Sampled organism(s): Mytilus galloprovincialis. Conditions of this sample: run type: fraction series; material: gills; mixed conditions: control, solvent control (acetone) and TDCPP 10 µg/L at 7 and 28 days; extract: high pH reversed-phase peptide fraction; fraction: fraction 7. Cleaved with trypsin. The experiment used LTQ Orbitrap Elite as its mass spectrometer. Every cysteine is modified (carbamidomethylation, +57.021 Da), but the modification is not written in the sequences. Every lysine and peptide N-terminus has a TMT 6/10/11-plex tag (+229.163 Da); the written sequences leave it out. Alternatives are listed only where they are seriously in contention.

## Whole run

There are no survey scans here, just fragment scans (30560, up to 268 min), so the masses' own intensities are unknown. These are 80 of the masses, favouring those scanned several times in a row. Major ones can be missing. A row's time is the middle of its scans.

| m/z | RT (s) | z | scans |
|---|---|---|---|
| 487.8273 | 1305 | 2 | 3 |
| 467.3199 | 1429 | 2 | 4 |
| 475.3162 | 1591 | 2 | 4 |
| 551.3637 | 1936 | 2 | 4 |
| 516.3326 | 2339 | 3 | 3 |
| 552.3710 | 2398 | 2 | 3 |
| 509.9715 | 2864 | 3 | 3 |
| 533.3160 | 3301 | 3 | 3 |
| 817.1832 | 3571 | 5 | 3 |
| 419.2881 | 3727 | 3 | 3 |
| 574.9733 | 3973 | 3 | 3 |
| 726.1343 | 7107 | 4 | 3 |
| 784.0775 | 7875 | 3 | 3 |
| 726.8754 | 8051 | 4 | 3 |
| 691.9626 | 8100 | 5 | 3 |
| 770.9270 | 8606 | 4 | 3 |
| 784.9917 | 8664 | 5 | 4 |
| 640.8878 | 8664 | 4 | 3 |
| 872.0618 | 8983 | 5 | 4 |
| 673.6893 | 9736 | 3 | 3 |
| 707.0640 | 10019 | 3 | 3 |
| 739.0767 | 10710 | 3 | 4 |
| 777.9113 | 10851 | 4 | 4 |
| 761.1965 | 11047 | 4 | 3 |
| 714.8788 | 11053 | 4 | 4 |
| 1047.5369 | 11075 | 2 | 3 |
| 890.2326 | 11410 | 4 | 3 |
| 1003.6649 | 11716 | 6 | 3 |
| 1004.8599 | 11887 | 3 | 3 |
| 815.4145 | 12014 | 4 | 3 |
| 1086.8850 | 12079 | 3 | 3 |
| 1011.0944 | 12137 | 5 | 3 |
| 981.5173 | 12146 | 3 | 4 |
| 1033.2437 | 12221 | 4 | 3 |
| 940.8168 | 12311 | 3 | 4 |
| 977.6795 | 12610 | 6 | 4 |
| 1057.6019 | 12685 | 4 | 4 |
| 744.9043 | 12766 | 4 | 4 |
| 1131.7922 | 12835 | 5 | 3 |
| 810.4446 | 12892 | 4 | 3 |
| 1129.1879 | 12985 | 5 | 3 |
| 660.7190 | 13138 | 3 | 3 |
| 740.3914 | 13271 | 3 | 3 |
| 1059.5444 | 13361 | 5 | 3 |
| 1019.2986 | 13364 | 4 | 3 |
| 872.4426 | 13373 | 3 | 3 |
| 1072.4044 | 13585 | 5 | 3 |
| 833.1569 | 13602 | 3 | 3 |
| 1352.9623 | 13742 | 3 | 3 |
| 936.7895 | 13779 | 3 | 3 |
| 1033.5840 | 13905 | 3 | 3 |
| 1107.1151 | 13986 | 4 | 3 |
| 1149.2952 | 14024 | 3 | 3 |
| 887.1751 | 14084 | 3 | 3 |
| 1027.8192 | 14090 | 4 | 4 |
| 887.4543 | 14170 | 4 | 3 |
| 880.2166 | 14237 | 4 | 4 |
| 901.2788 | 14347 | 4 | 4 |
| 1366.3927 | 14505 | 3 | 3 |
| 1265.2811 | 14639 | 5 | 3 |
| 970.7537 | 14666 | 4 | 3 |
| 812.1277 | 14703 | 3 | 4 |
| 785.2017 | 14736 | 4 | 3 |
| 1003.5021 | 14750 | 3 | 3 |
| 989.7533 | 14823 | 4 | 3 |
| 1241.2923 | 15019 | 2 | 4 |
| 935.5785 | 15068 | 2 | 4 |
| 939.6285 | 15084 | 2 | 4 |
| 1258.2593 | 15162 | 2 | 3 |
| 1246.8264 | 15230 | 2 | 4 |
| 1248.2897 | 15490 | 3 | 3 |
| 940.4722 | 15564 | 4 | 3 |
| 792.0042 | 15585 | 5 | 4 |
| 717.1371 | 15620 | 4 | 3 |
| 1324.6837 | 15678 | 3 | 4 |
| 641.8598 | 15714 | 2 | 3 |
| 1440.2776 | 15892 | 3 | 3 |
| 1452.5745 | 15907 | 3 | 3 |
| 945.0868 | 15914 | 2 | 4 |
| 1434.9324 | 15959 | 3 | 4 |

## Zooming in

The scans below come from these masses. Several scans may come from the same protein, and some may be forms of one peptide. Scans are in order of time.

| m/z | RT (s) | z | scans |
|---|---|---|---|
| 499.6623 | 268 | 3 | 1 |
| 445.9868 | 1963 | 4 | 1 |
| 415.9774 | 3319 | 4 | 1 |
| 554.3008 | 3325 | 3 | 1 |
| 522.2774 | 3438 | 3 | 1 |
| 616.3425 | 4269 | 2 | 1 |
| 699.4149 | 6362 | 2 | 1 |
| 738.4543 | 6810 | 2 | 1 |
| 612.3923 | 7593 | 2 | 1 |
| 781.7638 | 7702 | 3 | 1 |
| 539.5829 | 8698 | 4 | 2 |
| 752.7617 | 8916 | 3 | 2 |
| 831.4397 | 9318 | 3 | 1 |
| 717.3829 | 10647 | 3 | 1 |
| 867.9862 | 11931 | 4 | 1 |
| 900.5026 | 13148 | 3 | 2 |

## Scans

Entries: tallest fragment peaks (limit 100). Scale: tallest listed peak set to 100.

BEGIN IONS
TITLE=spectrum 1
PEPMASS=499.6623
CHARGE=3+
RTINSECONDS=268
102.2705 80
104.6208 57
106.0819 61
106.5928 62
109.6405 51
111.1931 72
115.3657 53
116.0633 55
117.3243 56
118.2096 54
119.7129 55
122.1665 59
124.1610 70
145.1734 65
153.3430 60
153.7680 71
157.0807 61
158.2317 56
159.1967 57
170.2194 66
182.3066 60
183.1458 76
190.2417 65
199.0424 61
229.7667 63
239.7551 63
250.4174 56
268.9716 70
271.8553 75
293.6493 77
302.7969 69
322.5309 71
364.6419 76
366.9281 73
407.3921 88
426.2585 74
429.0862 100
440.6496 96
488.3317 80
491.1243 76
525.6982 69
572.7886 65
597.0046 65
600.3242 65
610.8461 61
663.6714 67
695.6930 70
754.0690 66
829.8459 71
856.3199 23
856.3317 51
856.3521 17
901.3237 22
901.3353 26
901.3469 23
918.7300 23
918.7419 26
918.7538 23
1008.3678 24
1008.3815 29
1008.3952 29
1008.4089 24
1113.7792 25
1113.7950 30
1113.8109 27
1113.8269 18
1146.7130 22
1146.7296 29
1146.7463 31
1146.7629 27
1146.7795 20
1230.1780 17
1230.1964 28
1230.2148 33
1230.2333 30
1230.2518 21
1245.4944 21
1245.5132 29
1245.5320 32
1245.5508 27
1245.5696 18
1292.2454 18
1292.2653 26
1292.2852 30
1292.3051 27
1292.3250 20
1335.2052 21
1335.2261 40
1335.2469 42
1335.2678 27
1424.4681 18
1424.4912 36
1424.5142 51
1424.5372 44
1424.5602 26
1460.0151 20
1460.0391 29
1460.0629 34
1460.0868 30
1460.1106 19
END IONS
Matched peaks: nothing assigned
Suggested sequence: not identified

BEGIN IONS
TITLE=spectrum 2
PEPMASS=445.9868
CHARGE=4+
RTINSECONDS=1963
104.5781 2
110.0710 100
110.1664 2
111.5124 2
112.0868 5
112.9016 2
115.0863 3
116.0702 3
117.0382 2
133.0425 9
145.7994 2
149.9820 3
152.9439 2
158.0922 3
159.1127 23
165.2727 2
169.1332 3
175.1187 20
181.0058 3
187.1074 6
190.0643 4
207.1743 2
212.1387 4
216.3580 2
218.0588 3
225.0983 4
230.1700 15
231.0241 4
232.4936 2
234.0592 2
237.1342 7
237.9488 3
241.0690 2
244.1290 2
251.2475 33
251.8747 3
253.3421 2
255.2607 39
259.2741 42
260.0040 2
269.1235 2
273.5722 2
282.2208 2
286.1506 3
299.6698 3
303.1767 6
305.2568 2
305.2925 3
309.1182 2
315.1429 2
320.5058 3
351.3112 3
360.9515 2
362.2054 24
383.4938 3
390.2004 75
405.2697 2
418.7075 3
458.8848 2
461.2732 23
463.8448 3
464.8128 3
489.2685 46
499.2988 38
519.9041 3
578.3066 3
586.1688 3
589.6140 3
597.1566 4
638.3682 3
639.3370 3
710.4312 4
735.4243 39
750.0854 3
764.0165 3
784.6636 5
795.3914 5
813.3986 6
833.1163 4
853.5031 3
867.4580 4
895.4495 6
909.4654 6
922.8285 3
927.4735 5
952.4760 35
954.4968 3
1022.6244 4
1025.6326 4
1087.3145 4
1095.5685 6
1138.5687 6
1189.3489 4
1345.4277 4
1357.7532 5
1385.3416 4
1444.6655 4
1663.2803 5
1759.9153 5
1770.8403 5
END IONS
Matched peaks:
m/z 110.07: immonium H
m/z 112.09: immonium R-NH3
m/z 133.04: immonium C(cam)
m/z 158.09: y1-NH3
m/z 159.11: internal-SV-CO
m/z 175.12: y1
m/z 187.11: internal-SV
m/z 190.06: internal-GC-CO
m/z 218.06: internal-GC
m/z 225.10: internal-HS
m/z 230.17: whole tag
m/z 237.13: internal-VH
m/z 244.13: internal-SVG
m/z 286.15: y2-NH3
m/z 303.18: y2
m/z 362.21: a1
m/z 390.20: b1
m/z 461.27: a2
m/z 489.27: b2
m/z 499.30: y4
m/z 578.31: y10^2
m/z 638.37: y5-NH3
m/z 735.42: y6-NH3
m/z 795.39: b12-NH3^2
m/z 895.45: y7-NH3
m/z 952.48: y8-NH3
m/z 1138.57: y10-NH3
Suggested sequence: CVHSVGCPRPVQR (prob. 99%)
From: Phosphoenolpyruvate carboxykinase (G5D8W7)

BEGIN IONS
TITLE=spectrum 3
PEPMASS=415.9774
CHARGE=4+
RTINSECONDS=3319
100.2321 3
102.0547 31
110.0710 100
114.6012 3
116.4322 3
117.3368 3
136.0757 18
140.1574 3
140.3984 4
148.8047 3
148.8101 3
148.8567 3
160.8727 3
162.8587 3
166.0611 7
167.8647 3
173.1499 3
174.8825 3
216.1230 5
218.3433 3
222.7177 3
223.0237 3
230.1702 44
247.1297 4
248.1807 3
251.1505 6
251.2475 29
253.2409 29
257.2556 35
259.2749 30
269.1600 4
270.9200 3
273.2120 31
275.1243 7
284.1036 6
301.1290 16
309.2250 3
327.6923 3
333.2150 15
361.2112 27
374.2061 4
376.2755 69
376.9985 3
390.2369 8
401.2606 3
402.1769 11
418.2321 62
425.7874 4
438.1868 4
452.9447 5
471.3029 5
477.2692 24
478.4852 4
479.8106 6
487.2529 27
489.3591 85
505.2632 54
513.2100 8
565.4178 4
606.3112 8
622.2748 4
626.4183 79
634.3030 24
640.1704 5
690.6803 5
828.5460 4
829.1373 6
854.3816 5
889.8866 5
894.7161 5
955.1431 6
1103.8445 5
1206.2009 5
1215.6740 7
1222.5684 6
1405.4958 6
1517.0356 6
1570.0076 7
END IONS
Matched peaks:
m/z 102.05: immonium E
m/z 110.07: immonium H
m/z 136.08: immonium Y
m/z 230.17: whole tag
m/z 247.13: internal-HH-CO
m/z 251.15: internal-HL
m/z 275.12: internal-HH
m/z 301.13: internal-YH
m/z 333.22: a1
m/z 361.21: b1
m/z 376.28: y1
m/z 390.24: a2
m/z 402.18: internal-TYH
m/z 418.23: b2
m/z 438.19: internal-YHH
m/z 477.27: a3
m/z 487.25: b3-H2O
m/z 489.36: y2
m/z 505.26: b3
m/z 606.31: a4
m/z 626.42: y3
m/z 634.30: b4
Suggested sequence: MGSETYHHLK (prob. 99%)
From: Enolase (MGAL_10B060766, A0A8B6C2P9)

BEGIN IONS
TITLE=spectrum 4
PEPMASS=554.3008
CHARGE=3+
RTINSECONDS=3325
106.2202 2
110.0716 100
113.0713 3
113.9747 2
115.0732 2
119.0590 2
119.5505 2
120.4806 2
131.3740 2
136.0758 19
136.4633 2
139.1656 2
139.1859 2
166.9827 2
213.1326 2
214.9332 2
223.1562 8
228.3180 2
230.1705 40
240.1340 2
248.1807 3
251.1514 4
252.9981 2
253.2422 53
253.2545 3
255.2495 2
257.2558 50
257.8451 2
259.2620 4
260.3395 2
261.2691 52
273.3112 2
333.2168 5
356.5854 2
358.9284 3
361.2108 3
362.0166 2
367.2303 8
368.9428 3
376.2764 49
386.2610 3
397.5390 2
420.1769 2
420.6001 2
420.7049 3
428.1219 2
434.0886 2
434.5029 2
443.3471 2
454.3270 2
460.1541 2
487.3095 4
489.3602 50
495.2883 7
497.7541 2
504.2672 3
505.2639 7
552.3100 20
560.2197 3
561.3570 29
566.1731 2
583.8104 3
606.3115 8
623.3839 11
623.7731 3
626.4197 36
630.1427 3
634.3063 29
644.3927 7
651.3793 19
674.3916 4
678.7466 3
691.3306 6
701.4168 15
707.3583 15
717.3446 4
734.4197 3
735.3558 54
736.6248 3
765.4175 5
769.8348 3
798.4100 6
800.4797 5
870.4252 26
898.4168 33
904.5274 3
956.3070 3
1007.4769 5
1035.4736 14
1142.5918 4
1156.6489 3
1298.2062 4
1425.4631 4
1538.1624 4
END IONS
The same neutral mass as scan 3, in a different charge state and at about the same time. Recurring here: that scan's b1, b3, b4, y1, y2 and y3.
Matched peaks:
m/z 110.07: immonium H
m/z 136.08: immonium Y
m/z 223.16: internal-HL-CO
m/z 230.17: whole tag
m/z 251.15: internal-HL
m/z 333.22: a1
m/z 361.21: b1
m/z 376.28: y1
m/z 489.36: y2
m/z 505.26: b3
m/z 606.31: a4
m/z 626.42: y3
m/z 634.31: b4
m/z 707.36: a5
m/z 717.34: b5-H2O
m/z 735.36: b5
m/z 870.43: a6
m/z 898.42: b6
m/z 1007.48: a7
m/z 1035.47: b7
Suggested sequence: MGSETYHHLK (prob. 99%)
From: Enolase (MGAL_10B060766, A0A8B6C2P9)

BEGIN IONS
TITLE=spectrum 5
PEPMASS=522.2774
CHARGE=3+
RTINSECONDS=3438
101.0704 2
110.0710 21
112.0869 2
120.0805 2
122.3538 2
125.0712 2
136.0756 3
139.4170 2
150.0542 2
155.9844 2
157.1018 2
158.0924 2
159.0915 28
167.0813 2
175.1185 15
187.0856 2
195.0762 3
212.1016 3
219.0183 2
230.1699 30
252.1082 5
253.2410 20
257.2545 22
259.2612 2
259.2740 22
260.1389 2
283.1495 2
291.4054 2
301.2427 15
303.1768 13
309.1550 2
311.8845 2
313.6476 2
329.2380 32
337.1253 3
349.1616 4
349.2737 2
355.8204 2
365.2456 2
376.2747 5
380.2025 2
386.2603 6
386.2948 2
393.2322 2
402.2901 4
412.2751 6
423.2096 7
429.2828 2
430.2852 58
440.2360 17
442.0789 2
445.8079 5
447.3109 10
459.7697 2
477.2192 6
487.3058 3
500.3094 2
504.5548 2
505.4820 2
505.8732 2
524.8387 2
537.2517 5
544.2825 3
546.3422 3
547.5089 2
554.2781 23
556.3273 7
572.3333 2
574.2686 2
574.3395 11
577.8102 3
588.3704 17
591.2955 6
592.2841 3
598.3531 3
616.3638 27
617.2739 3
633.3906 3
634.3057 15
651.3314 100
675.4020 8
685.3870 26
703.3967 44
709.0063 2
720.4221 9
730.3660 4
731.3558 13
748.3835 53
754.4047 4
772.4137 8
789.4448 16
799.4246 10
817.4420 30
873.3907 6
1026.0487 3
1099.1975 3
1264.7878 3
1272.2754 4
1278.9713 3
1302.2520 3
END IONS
Matched peaks:
m/z 110.07: immonium H
m/z 112.09: immonium R-NH3
m/z 158.09: y1-NH3
m/z 159.09: immonium W
m/z 175.12: y1
m/z 212.10: internal-NP
m/z 230.17: whole tag
m/z 252.11: internal-NH
m/z 301.24: a1
m/z 303.18: y3
m/z 309.16: internal-NPP
m/z 329.24: b1
m/z 349.16: internal-PNH
m/z 402.29: a2
m/z 412.28: b2-H2O
m/z 423.21: y4-NH3
m/z 430.29: b2
m/z 440.24: y4
m/z 477.22: internal-PNHGA
m/z 537.25: y5-NH3
m/z 554.28: y5
m/z 574.27: internal-PPNHGA
m/z 588.37: a3
m/z 598.35: b3-H2O
m/z 616.36: b3
m/z 634.31: y6-NH3
m/z 651.33: y6
m/z 675.40: a4
m/z 685.39: b4-H2O
m/z 703.40: b4
m/z 731.36: y7-NH3
m/z 748.38: y7
m/z 789.44: a5
m/z 799.42: b5-H2O
m/z 817.44: b5
Suggested sequence: VTWSNPPNHGAR (prob. 99%)
From: aspartate transaminase (MGAL_10B042773, A0A8B6GLQ5)

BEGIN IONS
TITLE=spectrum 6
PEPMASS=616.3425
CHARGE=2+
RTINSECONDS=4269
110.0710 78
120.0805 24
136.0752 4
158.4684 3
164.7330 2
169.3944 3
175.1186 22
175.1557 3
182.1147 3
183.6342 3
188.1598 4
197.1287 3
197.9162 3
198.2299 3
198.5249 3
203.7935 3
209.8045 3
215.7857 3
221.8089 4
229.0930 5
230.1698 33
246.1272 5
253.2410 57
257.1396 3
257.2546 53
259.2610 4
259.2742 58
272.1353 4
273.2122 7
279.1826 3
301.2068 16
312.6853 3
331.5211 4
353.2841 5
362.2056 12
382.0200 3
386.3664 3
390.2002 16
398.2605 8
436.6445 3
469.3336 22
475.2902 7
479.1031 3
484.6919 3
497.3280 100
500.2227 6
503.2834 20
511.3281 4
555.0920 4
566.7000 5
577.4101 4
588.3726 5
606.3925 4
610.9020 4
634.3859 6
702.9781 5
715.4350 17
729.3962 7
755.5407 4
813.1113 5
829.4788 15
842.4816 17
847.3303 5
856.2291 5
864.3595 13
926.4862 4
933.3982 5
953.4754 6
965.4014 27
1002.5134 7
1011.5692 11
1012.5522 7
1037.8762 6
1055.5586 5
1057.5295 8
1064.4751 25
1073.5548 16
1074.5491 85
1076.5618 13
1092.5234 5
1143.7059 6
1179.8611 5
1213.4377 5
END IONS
Matched peaks:
m/z 175.12: y1
m/z 230.17: whole tag
m/z 272.14: y2-NH3
m/z 362.21: a1
m/z 390.20: b1
m/z 475.29: a2
m/z 500.22: y4-NH3
m/z 503.28: b2
m/z 588.37: a3
m/z 715.44: b4
m/z 729.40: y6
m/z 829.48: b5
m/z 842.48: y7
m/z 926.49: b6-NH3
Suggested sequence: CLLVNNNR (prob. 65%)
From: U2 small nuclear ribonucleoprotein A (MGAL_10B017429, A0A8B6HLT9), if the peptide is right

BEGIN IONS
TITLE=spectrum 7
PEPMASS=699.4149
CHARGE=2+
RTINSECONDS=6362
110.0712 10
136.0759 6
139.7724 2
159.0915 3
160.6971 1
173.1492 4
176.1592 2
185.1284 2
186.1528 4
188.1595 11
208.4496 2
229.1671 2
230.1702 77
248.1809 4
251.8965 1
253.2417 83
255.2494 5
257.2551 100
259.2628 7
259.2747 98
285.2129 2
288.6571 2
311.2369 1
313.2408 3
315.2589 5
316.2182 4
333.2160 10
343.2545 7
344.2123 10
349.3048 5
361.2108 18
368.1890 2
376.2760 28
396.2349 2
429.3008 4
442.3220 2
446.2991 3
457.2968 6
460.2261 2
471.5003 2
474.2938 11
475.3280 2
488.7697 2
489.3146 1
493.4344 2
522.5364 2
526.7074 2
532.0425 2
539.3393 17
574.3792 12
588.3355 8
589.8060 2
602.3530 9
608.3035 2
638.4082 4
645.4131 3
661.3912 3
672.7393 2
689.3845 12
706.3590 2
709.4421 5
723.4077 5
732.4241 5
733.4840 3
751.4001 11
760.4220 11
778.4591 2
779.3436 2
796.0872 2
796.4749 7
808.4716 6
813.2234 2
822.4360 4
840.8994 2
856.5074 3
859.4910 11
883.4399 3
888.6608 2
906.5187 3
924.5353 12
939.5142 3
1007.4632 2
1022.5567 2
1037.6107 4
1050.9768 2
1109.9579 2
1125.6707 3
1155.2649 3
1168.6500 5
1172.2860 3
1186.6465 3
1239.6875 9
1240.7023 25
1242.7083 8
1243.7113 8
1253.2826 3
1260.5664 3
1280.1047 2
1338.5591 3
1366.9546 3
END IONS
Matched peaks:
m/z 136.08: immonium Y
m/z 230.17: whole tag
m/z 333.22: a1
m/z 361.21: b1
m/z 376.28: y1
m/z 446.30: a2
m/z 474.29: b2
m/z 539.34: y2
m/z 602.35: b3
m/z 638.41: y3
m/z 661.39: a4
m/z 689.38: b4
m/z 709.44: y4
m/z 732.42: a5
m/z 760.42: b5
m/z 778.46: y5-H2O
m/z 796.47: y5
m/z 859.49: b6
m/z 906.52: y6-H2O
m/z 924.54: y6
m/z 1022.56: b7
m/z 1037.61: y7
Suggested sequence: MIQSAVYK (prob. 99%)
From: Signal recognition particle 54 kDa protein (MGAL_10B023457, A0A8B6CYN1)

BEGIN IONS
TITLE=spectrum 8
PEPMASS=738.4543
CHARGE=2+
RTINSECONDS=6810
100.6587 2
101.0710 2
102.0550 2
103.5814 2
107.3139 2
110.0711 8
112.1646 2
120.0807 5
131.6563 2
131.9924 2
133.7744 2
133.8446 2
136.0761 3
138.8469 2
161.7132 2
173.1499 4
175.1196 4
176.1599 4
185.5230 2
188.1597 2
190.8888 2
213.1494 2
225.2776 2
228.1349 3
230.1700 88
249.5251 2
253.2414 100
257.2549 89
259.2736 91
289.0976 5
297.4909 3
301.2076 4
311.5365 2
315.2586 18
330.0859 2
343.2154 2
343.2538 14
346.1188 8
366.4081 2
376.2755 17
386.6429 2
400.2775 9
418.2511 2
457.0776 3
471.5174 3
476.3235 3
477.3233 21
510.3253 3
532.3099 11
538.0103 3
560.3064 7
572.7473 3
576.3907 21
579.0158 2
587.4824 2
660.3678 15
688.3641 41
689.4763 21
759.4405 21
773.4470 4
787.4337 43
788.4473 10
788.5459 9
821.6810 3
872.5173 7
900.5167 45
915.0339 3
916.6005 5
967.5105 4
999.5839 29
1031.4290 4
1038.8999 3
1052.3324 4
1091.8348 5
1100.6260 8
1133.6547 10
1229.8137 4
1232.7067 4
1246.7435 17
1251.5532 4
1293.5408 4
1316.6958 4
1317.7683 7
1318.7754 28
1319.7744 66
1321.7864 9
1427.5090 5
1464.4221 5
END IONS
Matched peaks:
m/z 101.07: immonium Q
m/z 230.17: whole tag
m/z 315.26: a1
m/z 343.25: b1
m/z 346.12: internal-GCQ
m/z 376.28: y1
m/z 400.28: b2
m/z 477.32: y2
m/z 532.31: a3
m/z 560.31: b3
m/z 576.39: y3
m/z 660.37: a4
m/z 688.36: b4
m/z 689.48: y4
m/z 759.44: a5
m/z 787.43: b5
m/z 788.55: y5
m/z 872.52: a6
m/z 900.52: b6
m/z 916.60: y6
m/z 999.58: b7
m/z 1100.63: b8
m/z 1133.65: y8
Suggested sequence: LGCQVIVTK (prob. 99%)
From: 2Fe-2S ferredoxin-type domain-containing protein (MGAL_10B082488, A0A8B6BUE7)

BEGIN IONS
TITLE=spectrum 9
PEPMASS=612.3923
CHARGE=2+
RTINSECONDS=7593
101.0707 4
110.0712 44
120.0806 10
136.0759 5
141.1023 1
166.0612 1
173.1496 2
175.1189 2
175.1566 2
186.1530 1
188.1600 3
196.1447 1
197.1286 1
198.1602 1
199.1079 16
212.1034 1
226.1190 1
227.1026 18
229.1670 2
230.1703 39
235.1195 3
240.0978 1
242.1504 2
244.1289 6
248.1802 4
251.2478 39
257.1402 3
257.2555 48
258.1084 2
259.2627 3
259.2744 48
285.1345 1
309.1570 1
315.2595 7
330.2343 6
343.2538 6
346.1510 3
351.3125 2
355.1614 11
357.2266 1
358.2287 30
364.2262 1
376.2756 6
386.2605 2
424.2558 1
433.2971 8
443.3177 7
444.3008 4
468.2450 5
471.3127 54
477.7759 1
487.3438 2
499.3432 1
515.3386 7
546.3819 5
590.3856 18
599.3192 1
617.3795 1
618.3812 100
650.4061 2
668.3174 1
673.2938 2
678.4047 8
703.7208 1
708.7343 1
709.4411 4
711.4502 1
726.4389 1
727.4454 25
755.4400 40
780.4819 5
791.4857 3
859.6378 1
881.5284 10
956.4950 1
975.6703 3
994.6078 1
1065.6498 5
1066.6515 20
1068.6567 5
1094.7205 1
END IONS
Matched peaks:
m/z 136.08: immonium Y
m/z 230.17: whole tag
m/z 315.26: a1
m/z 343.25: b1
m/z 376.28: y1
m/z 433.30: y2
m/z 444.30: b2
m/z 487.34: a3
m/z 515.34: b3
m/z 546.38: y3
m/z 650.41: a4
m/z 678.40: b4
m/z 709.44: y4
m/z 780.48: y5
m/z 791.49: b5
m/z 881.53: y6
Suggested sequence: ITAYLGK (prob. 90%)
From: Beta-arrestin (MGAL_10B065519, A0A8B6FQW2)

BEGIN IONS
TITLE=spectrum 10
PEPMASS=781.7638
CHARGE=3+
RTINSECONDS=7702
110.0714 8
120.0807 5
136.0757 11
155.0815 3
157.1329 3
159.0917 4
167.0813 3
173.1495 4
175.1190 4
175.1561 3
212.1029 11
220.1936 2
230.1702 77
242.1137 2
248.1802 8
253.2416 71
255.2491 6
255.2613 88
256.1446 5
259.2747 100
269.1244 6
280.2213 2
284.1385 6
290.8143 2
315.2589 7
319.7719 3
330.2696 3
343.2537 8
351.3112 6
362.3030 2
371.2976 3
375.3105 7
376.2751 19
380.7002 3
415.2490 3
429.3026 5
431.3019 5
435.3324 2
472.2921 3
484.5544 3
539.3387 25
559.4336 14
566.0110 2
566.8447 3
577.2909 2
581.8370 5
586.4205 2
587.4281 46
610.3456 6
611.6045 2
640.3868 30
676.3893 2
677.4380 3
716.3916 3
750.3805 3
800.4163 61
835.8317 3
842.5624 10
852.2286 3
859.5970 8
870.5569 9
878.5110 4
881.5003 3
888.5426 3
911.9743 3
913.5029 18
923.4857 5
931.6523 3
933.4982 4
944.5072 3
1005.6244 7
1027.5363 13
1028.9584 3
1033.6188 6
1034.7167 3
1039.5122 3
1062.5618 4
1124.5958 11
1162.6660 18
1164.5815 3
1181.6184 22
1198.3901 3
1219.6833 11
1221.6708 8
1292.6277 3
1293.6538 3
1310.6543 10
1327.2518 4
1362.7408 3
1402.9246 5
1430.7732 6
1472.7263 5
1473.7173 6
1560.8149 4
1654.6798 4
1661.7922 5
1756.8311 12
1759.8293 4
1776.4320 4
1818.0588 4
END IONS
Matched peaks:
m/z 136.08: immonium Y
m/z 159.09: immonium W
m/z 230.17: whole tag
m/z 269.12: internal-GPN
m/z 376.28: y1
m/z 539.34: y2
m/z 559.43: a1
m/z 581.84: b5^2
m/z 587.43: b1
m/z 610.35: b6^2
m/z 640.39: y3
m/z 800.42: y4
m/z 842.56: a3
m/z 870.56: b3
m/z 913.50: y5
m/z 1005.62: a4
m/z 1027.54: y6
m/z 1033.62: b4
m/z 1124.60: y7
m/z 1162.67: b5
m/z 1164.58: y8-NH3
m/z 1181.62: y8
m/z 1219.68: b6
m/z 1310.65: y9
m/z 1430.77: b8
m/z 1473.72: y10
Suggested sequence: KPWYEGPNICTYK (prob. 99%)
From: Transforming growth factor-beta-induced protein (MGAL_10B071309, A0A8B6C1U1)

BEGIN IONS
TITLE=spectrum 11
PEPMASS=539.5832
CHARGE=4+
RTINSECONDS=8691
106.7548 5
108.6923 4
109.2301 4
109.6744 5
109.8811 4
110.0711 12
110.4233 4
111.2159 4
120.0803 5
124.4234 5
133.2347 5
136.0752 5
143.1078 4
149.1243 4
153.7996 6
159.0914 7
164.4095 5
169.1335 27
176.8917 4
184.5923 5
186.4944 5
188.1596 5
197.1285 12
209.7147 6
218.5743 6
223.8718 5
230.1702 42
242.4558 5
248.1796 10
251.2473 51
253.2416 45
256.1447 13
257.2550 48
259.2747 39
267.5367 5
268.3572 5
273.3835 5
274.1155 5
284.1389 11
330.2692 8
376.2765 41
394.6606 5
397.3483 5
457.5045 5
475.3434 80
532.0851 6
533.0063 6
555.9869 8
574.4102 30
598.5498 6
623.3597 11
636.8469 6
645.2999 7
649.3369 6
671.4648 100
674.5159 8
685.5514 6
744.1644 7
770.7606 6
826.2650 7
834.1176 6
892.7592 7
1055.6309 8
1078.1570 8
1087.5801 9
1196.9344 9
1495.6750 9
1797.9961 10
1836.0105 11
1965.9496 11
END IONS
Matched peaks:
m/z 159.09: immonium W
m/z 230.17: whole tag
m/z 376.28: y1
m/z 475.34: y2
m/z 574.41: y3
m/z 636.85: b7^2
m/z 671.46: y4
m/z 1078.16: precursor^2
Suggested sequence: TDEGKPWVLPVVK (prob. 90%)
From: aspartate transaminase (MGAL_10B042773, A0A8B6GLQ5)

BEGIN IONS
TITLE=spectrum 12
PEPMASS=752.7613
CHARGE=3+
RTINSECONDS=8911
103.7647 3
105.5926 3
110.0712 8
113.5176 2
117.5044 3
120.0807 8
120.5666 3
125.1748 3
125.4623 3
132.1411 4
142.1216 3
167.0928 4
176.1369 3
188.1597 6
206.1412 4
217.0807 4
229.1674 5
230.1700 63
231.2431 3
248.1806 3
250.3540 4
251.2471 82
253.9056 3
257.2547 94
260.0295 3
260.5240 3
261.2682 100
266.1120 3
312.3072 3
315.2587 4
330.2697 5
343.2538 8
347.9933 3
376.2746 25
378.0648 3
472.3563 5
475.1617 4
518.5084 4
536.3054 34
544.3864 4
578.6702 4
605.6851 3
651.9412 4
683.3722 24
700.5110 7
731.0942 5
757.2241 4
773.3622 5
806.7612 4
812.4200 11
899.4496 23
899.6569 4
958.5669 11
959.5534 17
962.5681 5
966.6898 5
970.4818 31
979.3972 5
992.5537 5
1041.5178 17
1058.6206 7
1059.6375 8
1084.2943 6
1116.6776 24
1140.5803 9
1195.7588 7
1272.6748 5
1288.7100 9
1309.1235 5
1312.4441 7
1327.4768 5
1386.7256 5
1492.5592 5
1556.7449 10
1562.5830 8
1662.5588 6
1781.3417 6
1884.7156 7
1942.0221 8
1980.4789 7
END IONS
Matched peaks:
m/z 120.08: immonium F
m/z 230.17: whole tag
m/z 315.26: a1
m/z 343.25: b1
m/z 376.27: y1
m/z 536.31: y2
m/z 683.37: y3
m/z 700.51: b2
m/z 812.42: y4
m/z 899.45: y5
m/z 970.48: y6
m/z 1041.52: y7
m/z 1116.68: b6
m/z 1140.58: y8
m/z 1556.74: y12
Suggested sequence: IKIGMDVAASEFCK (prob. 99%)
From: Enolase (MGAL_10B060766, A0A8B6C2P9)

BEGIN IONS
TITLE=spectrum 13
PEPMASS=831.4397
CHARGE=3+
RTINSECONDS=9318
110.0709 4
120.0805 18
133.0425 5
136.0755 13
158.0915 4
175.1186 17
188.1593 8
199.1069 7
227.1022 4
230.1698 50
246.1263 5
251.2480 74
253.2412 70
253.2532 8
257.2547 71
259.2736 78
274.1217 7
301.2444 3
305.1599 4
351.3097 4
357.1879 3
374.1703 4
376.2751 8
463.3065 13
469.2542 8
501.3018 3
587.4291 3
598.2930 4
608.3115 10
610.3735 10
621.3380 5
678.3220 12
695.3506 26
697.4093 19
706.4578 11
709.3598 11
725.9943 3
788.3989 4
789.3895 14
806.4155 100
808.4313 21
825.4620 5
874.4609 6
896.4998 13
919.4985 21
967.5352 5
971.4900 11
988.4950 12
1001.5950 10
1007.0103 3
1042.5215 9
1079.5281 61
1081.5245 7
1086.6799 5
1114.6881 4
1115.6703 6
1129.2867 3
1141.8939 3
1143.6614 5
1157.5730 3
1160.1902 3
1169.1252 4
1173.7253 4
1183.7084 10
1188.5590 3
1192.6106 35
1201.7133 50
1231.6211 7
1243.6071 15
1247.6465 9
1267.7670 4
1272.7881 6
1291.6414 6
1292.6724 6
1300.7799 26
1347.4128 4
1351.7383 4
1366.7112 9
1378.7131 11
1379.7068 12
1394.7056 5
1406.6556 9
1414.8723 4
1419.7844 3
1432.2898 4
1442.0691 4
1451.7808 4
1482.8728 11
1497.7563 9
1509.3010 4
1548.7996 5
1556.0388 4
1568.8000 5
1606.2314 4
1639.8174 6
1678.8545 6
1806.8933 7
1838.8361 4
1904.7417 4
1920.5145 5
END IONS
Matched peaks:
m/z 120.08: immonium F
m/z 136.08: immonium Y
m/z 230.17: whole tag
m/z 376.28: y1
m/z 463.31: y2
m/z 610.37: y3
m/z 621.34: b3
m/z 697.41: y4
m/z 808.43: y5-NH3
m/z 825.46: y5
m/z 874.46: b5-NH3
m/z 896.50: y6
m/z 967.54: y7
m/z 988.50: b6-NH3
m/z 1247.65: b8
m/z 1394.71: b9
Suggested sequence: YLDRNNIEFMAAQSFSK (prob. 90%)
From: aspartate transaminase (MGAL_10B042773, A0A8B6GLQ5)
Probable second peptide in the scan: VKEEGLSVICIPTSFQAR (3+, m/z 831.47): y1 175.12, y5 608.31, y6 709.36, y7 806.42, y8 919.50, b5 1001.60, y9 1079.53, b6 1114.69, y10 1192.61, b7 1201.71, b8 1300.78, y12 1378.71, y16 1806.89

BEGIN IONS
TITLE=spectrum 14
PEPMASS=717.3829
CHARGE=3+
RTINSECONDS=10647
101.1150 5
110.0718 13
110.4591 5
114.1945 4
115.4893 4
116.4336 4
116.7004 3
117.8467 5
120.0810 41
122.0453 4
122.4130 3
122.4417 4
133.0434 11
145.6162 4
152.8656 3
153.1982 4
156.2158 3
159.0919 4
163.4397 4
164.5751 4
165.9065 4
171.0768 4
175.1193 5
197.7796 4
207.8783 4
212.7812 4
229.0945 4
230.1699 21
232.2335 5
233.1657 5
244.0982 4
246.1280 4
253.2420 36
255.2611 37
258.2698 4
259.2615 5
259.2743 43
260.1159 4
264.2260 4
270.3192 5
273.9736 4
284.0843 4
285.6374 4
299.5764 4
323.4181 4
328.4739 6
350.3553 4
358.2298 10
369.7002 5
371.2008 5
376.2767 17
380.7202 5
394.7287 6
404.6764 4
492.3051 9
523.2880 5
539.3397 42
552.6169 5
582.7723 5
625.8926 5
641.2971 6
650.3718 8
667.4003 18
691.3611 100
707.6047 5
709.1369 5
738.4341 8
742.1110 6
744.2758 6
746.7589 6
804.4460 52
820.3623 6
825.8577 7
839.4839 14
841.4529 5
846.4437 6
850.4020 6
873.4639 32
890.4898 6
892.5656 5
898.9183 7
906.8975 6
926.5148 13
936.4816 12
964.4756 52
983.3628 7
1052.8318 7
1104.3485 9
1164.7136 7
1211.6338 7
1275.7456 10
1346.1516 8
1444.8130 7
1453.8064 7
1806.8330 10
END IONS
Matched peaks:
m/z 120.08: immonium F
m/z 133.04: immonium C(cam)
m/z 230.17: whole tag
m/z 358.23: b1
m/z 376.28: y1
m/z 539.34: y2
m/z 650.37: y3-NH3
m/z 667.40: y3
m/z 691.36: b4
m/z 738.43: y4
m/z 804.45: b5
m/z 839.48: y5
m/z 926.51: y6
m/z 936.48: a6
m/z 964.48: b6
Suggested sequence: QFADICLFSTAQYK (prob. 99%)
From: Beta-arrestin (MGAL_10B065519, A0A8B6FQW2)

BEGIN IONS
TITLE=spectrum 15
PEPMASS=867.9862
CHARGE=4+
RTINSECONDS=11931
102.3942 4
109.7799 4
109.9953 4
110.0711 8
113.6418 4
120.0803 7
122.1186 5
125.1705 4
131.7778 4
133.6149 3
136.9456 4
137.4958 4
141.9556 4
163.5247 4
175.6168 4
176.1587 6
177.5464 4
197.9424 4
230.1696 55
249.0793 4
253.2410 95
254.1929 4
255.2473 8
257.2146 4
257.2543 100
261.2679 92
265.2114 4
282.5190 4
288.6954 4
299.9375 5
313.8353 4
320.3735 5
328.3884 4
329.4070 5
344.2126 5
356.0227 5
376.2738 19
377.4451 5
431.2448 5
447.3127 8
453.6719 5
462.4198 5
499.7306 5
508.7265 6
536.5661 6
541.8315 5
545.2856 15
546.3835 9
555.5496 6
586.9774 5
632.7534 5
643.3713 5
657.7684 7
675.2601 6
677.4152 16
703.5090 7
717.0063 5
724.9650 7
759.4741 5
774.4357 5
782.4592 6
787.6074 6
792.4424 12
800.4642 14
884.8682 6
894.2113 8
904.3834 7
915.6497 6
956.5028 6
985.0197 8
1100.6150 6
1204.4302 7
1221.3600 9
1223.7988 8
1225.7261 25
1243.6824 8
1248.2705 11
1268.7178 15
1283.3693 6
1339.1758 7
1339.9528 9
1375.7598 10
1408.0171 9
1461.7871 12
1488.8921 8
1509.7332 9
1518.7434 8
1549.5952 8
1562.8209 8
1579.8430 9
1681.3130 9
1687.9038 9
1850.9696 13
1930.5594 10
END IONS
Matched peaks:
m/z 120.08: immonium F
m/z 230.17: whole tag
m/z 344.21: b1
m/z 376.27: y1
m/z 431.24: b2
m/z 447.31: y2
m/z 545.29: b3
m/z 546.38: y3
m/z 677.42: y4
m/z 774.44: y5-H2O
m/z 792.44: y5
m/z 956.50: b14-NH3^2
m/z 1243.68: b7-H2O
m/z 1461.79: b9
m/z 1687.90: b11
Suggested sequence: NSNPKDFLSPEALGDLYKDMVAK (prob. 90%)
From: Enolase (MGAL_10B060766, A0A8B6C2P9)

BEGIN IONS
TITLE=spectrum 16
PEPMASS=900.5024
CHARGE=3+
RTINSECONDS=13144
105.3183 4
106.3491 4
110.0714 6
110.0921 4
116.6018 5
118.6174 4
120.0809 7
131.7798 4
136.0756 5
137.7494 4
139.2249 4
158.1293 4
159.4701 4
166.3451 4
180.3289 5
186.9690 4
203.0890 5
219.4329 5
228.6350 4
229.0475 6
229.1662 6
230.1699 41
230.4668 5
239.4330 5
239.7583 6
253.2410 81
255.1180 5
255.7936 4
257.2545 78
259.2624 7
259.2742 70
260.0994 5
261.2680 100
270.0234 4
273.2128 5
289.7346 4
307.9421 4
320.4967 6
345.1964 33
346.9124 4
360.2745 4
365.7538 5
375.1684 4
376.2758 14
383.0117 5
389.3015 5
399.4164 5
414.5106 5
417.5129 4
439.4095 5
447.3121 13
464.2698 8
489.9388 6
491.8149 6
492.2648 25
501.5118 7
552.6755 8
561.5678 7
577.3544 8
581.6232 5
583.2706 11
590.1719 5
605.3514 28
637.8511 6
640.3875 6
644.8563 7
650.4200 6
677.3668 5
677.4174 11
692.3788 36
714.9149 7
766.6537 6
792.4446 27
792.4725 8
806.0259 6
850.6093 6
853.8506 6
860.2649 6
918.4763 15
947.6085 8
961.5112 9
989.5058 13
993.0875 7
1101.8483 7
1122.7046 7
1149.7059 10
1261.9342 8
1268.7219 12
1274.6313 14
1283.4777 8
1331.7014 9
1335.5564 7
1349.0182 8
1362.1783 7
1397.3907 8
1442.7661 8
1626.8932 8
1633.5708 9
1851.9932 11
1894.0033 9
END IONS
Against scan 15, this peptide measures about 769.43 Da lighter. Recurring here: that scan's y1, y2, y4 and y5. Moved by the same mass: that scan's b11 to 918.48 (b6 here).
Matched peaks:
m/z 120.08: immonium F
m/z 136.08: immonium Y
m/z 230.17: whole tag
m/z 345.20: b1
m/z 376.28: y1
m/z 447.31: y2
m/z 464.27: a2
m/z 492.26: b2
m/z 577.35: a3
m/z 583.27: internal-PEALGD
m/z 605.35: b3
m/z 677.42: y4
m/z 692.38: b4
m/z 792.44: y5
m/z 918.48: b6
m/z 961.51: a7
m/z 989.51: b7
m/z 1149.71: y6
m/z 1274.63: b10
Suggested sequence: DFLSPEALGDLYKDMVAK (prob. 99%)
From: Enolase (MGAL_10B060766, A0A8B6C2P9)

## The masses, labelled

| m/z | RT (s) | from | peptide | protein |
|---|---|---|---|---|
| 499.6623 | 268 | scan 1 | unknown | - |
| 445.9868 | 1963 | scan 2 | CVHSVGCPRPVQR | Phosphoenolpyruvate carboxykinase (G5D8W7) |
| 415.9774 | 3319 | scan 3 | MGSETYHHLK | Enolase (A0A8B6C2P9) |
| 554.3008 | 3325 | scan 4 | MGSETYHHLK | Enolase (A0A8B6C2P9) |
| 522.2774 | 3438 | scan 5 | VTWSNPPNHGAR | aspartate transaminase (A0A8B6GLQ5) |
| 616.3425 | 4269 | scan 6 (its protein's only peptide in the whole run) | CLLVNNNR (uncertain) | U2 small nuclear ribonucleoprotein A (A0A8B6HLT9), if the peptide is right (rests on one peptide) |
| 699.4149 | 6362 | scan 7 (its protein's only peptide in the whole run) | MIQSAVYK | Signal recognition particle 54 kDa protein (A0A8B6CYN1) (rests on one peptide) |
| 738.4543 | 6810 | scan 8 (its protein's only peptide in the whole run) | LGCQVIVTK | 2Fe-2S ferredoxin-type domain-containing protein (A0A8B6BUE7) (rests on one peptide) |
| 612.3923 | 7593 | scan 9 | ITAYLGK | Beta-arrestin (A0A8B6FQW2) |
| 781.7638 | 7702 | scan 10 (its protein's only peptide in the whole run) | KPWYEGPNICTYK | Transforming growth factor-beta-induced protein (A0A8B6C1U1) (rests on one peptide) |
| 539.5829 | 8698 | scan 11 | TDEGKPWVLPVVK | aspartate transaminase (A0A8B6GLQ5) |
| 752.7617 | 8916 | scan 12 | IKIGMDVAASEFCK | Enolase (A0A8B6C2P9) |
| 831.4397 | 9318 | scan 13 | YLDRNNIEFMAAQSFSK | aspartate transaminase (A0A8B6GLQ5) |
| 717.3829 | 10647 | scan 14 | QFADICLFSTAQYK | Beta-arrestin (A0A8B6FQW2) |
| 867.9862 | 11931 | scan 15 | NSNPKDFLSPEALGDLYKDMVAK | Enolase (A0A8B6C2P9) |
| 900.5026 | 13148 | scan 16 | DFLSPEALGDLYKDMVAK | Enolase (A0A8B6C2P9) |

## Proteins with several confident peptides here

- Scans 3, 4, 12, 15 and 16: 4 peptides of Enolase (MGAL_10B060766, A0A8B6C2P9). These scans cover residues 184-193, 240-253 and 265-287 of its 433 residues.
- Scans 5, 11 and 13: 3 peptides of aspartate transaminase (MGAL_10B042773, A0A8B6GLQ5). These scans cover residues 41-53, 236-252 and 287-298 of its 408 residues.
- Scans 9 and 14: 2 peptides of Beta-arrestin (MGAL_10B065519, A0A8B6FQW2). These scans cover residues 30-36 and 249-262 of its 425 residues.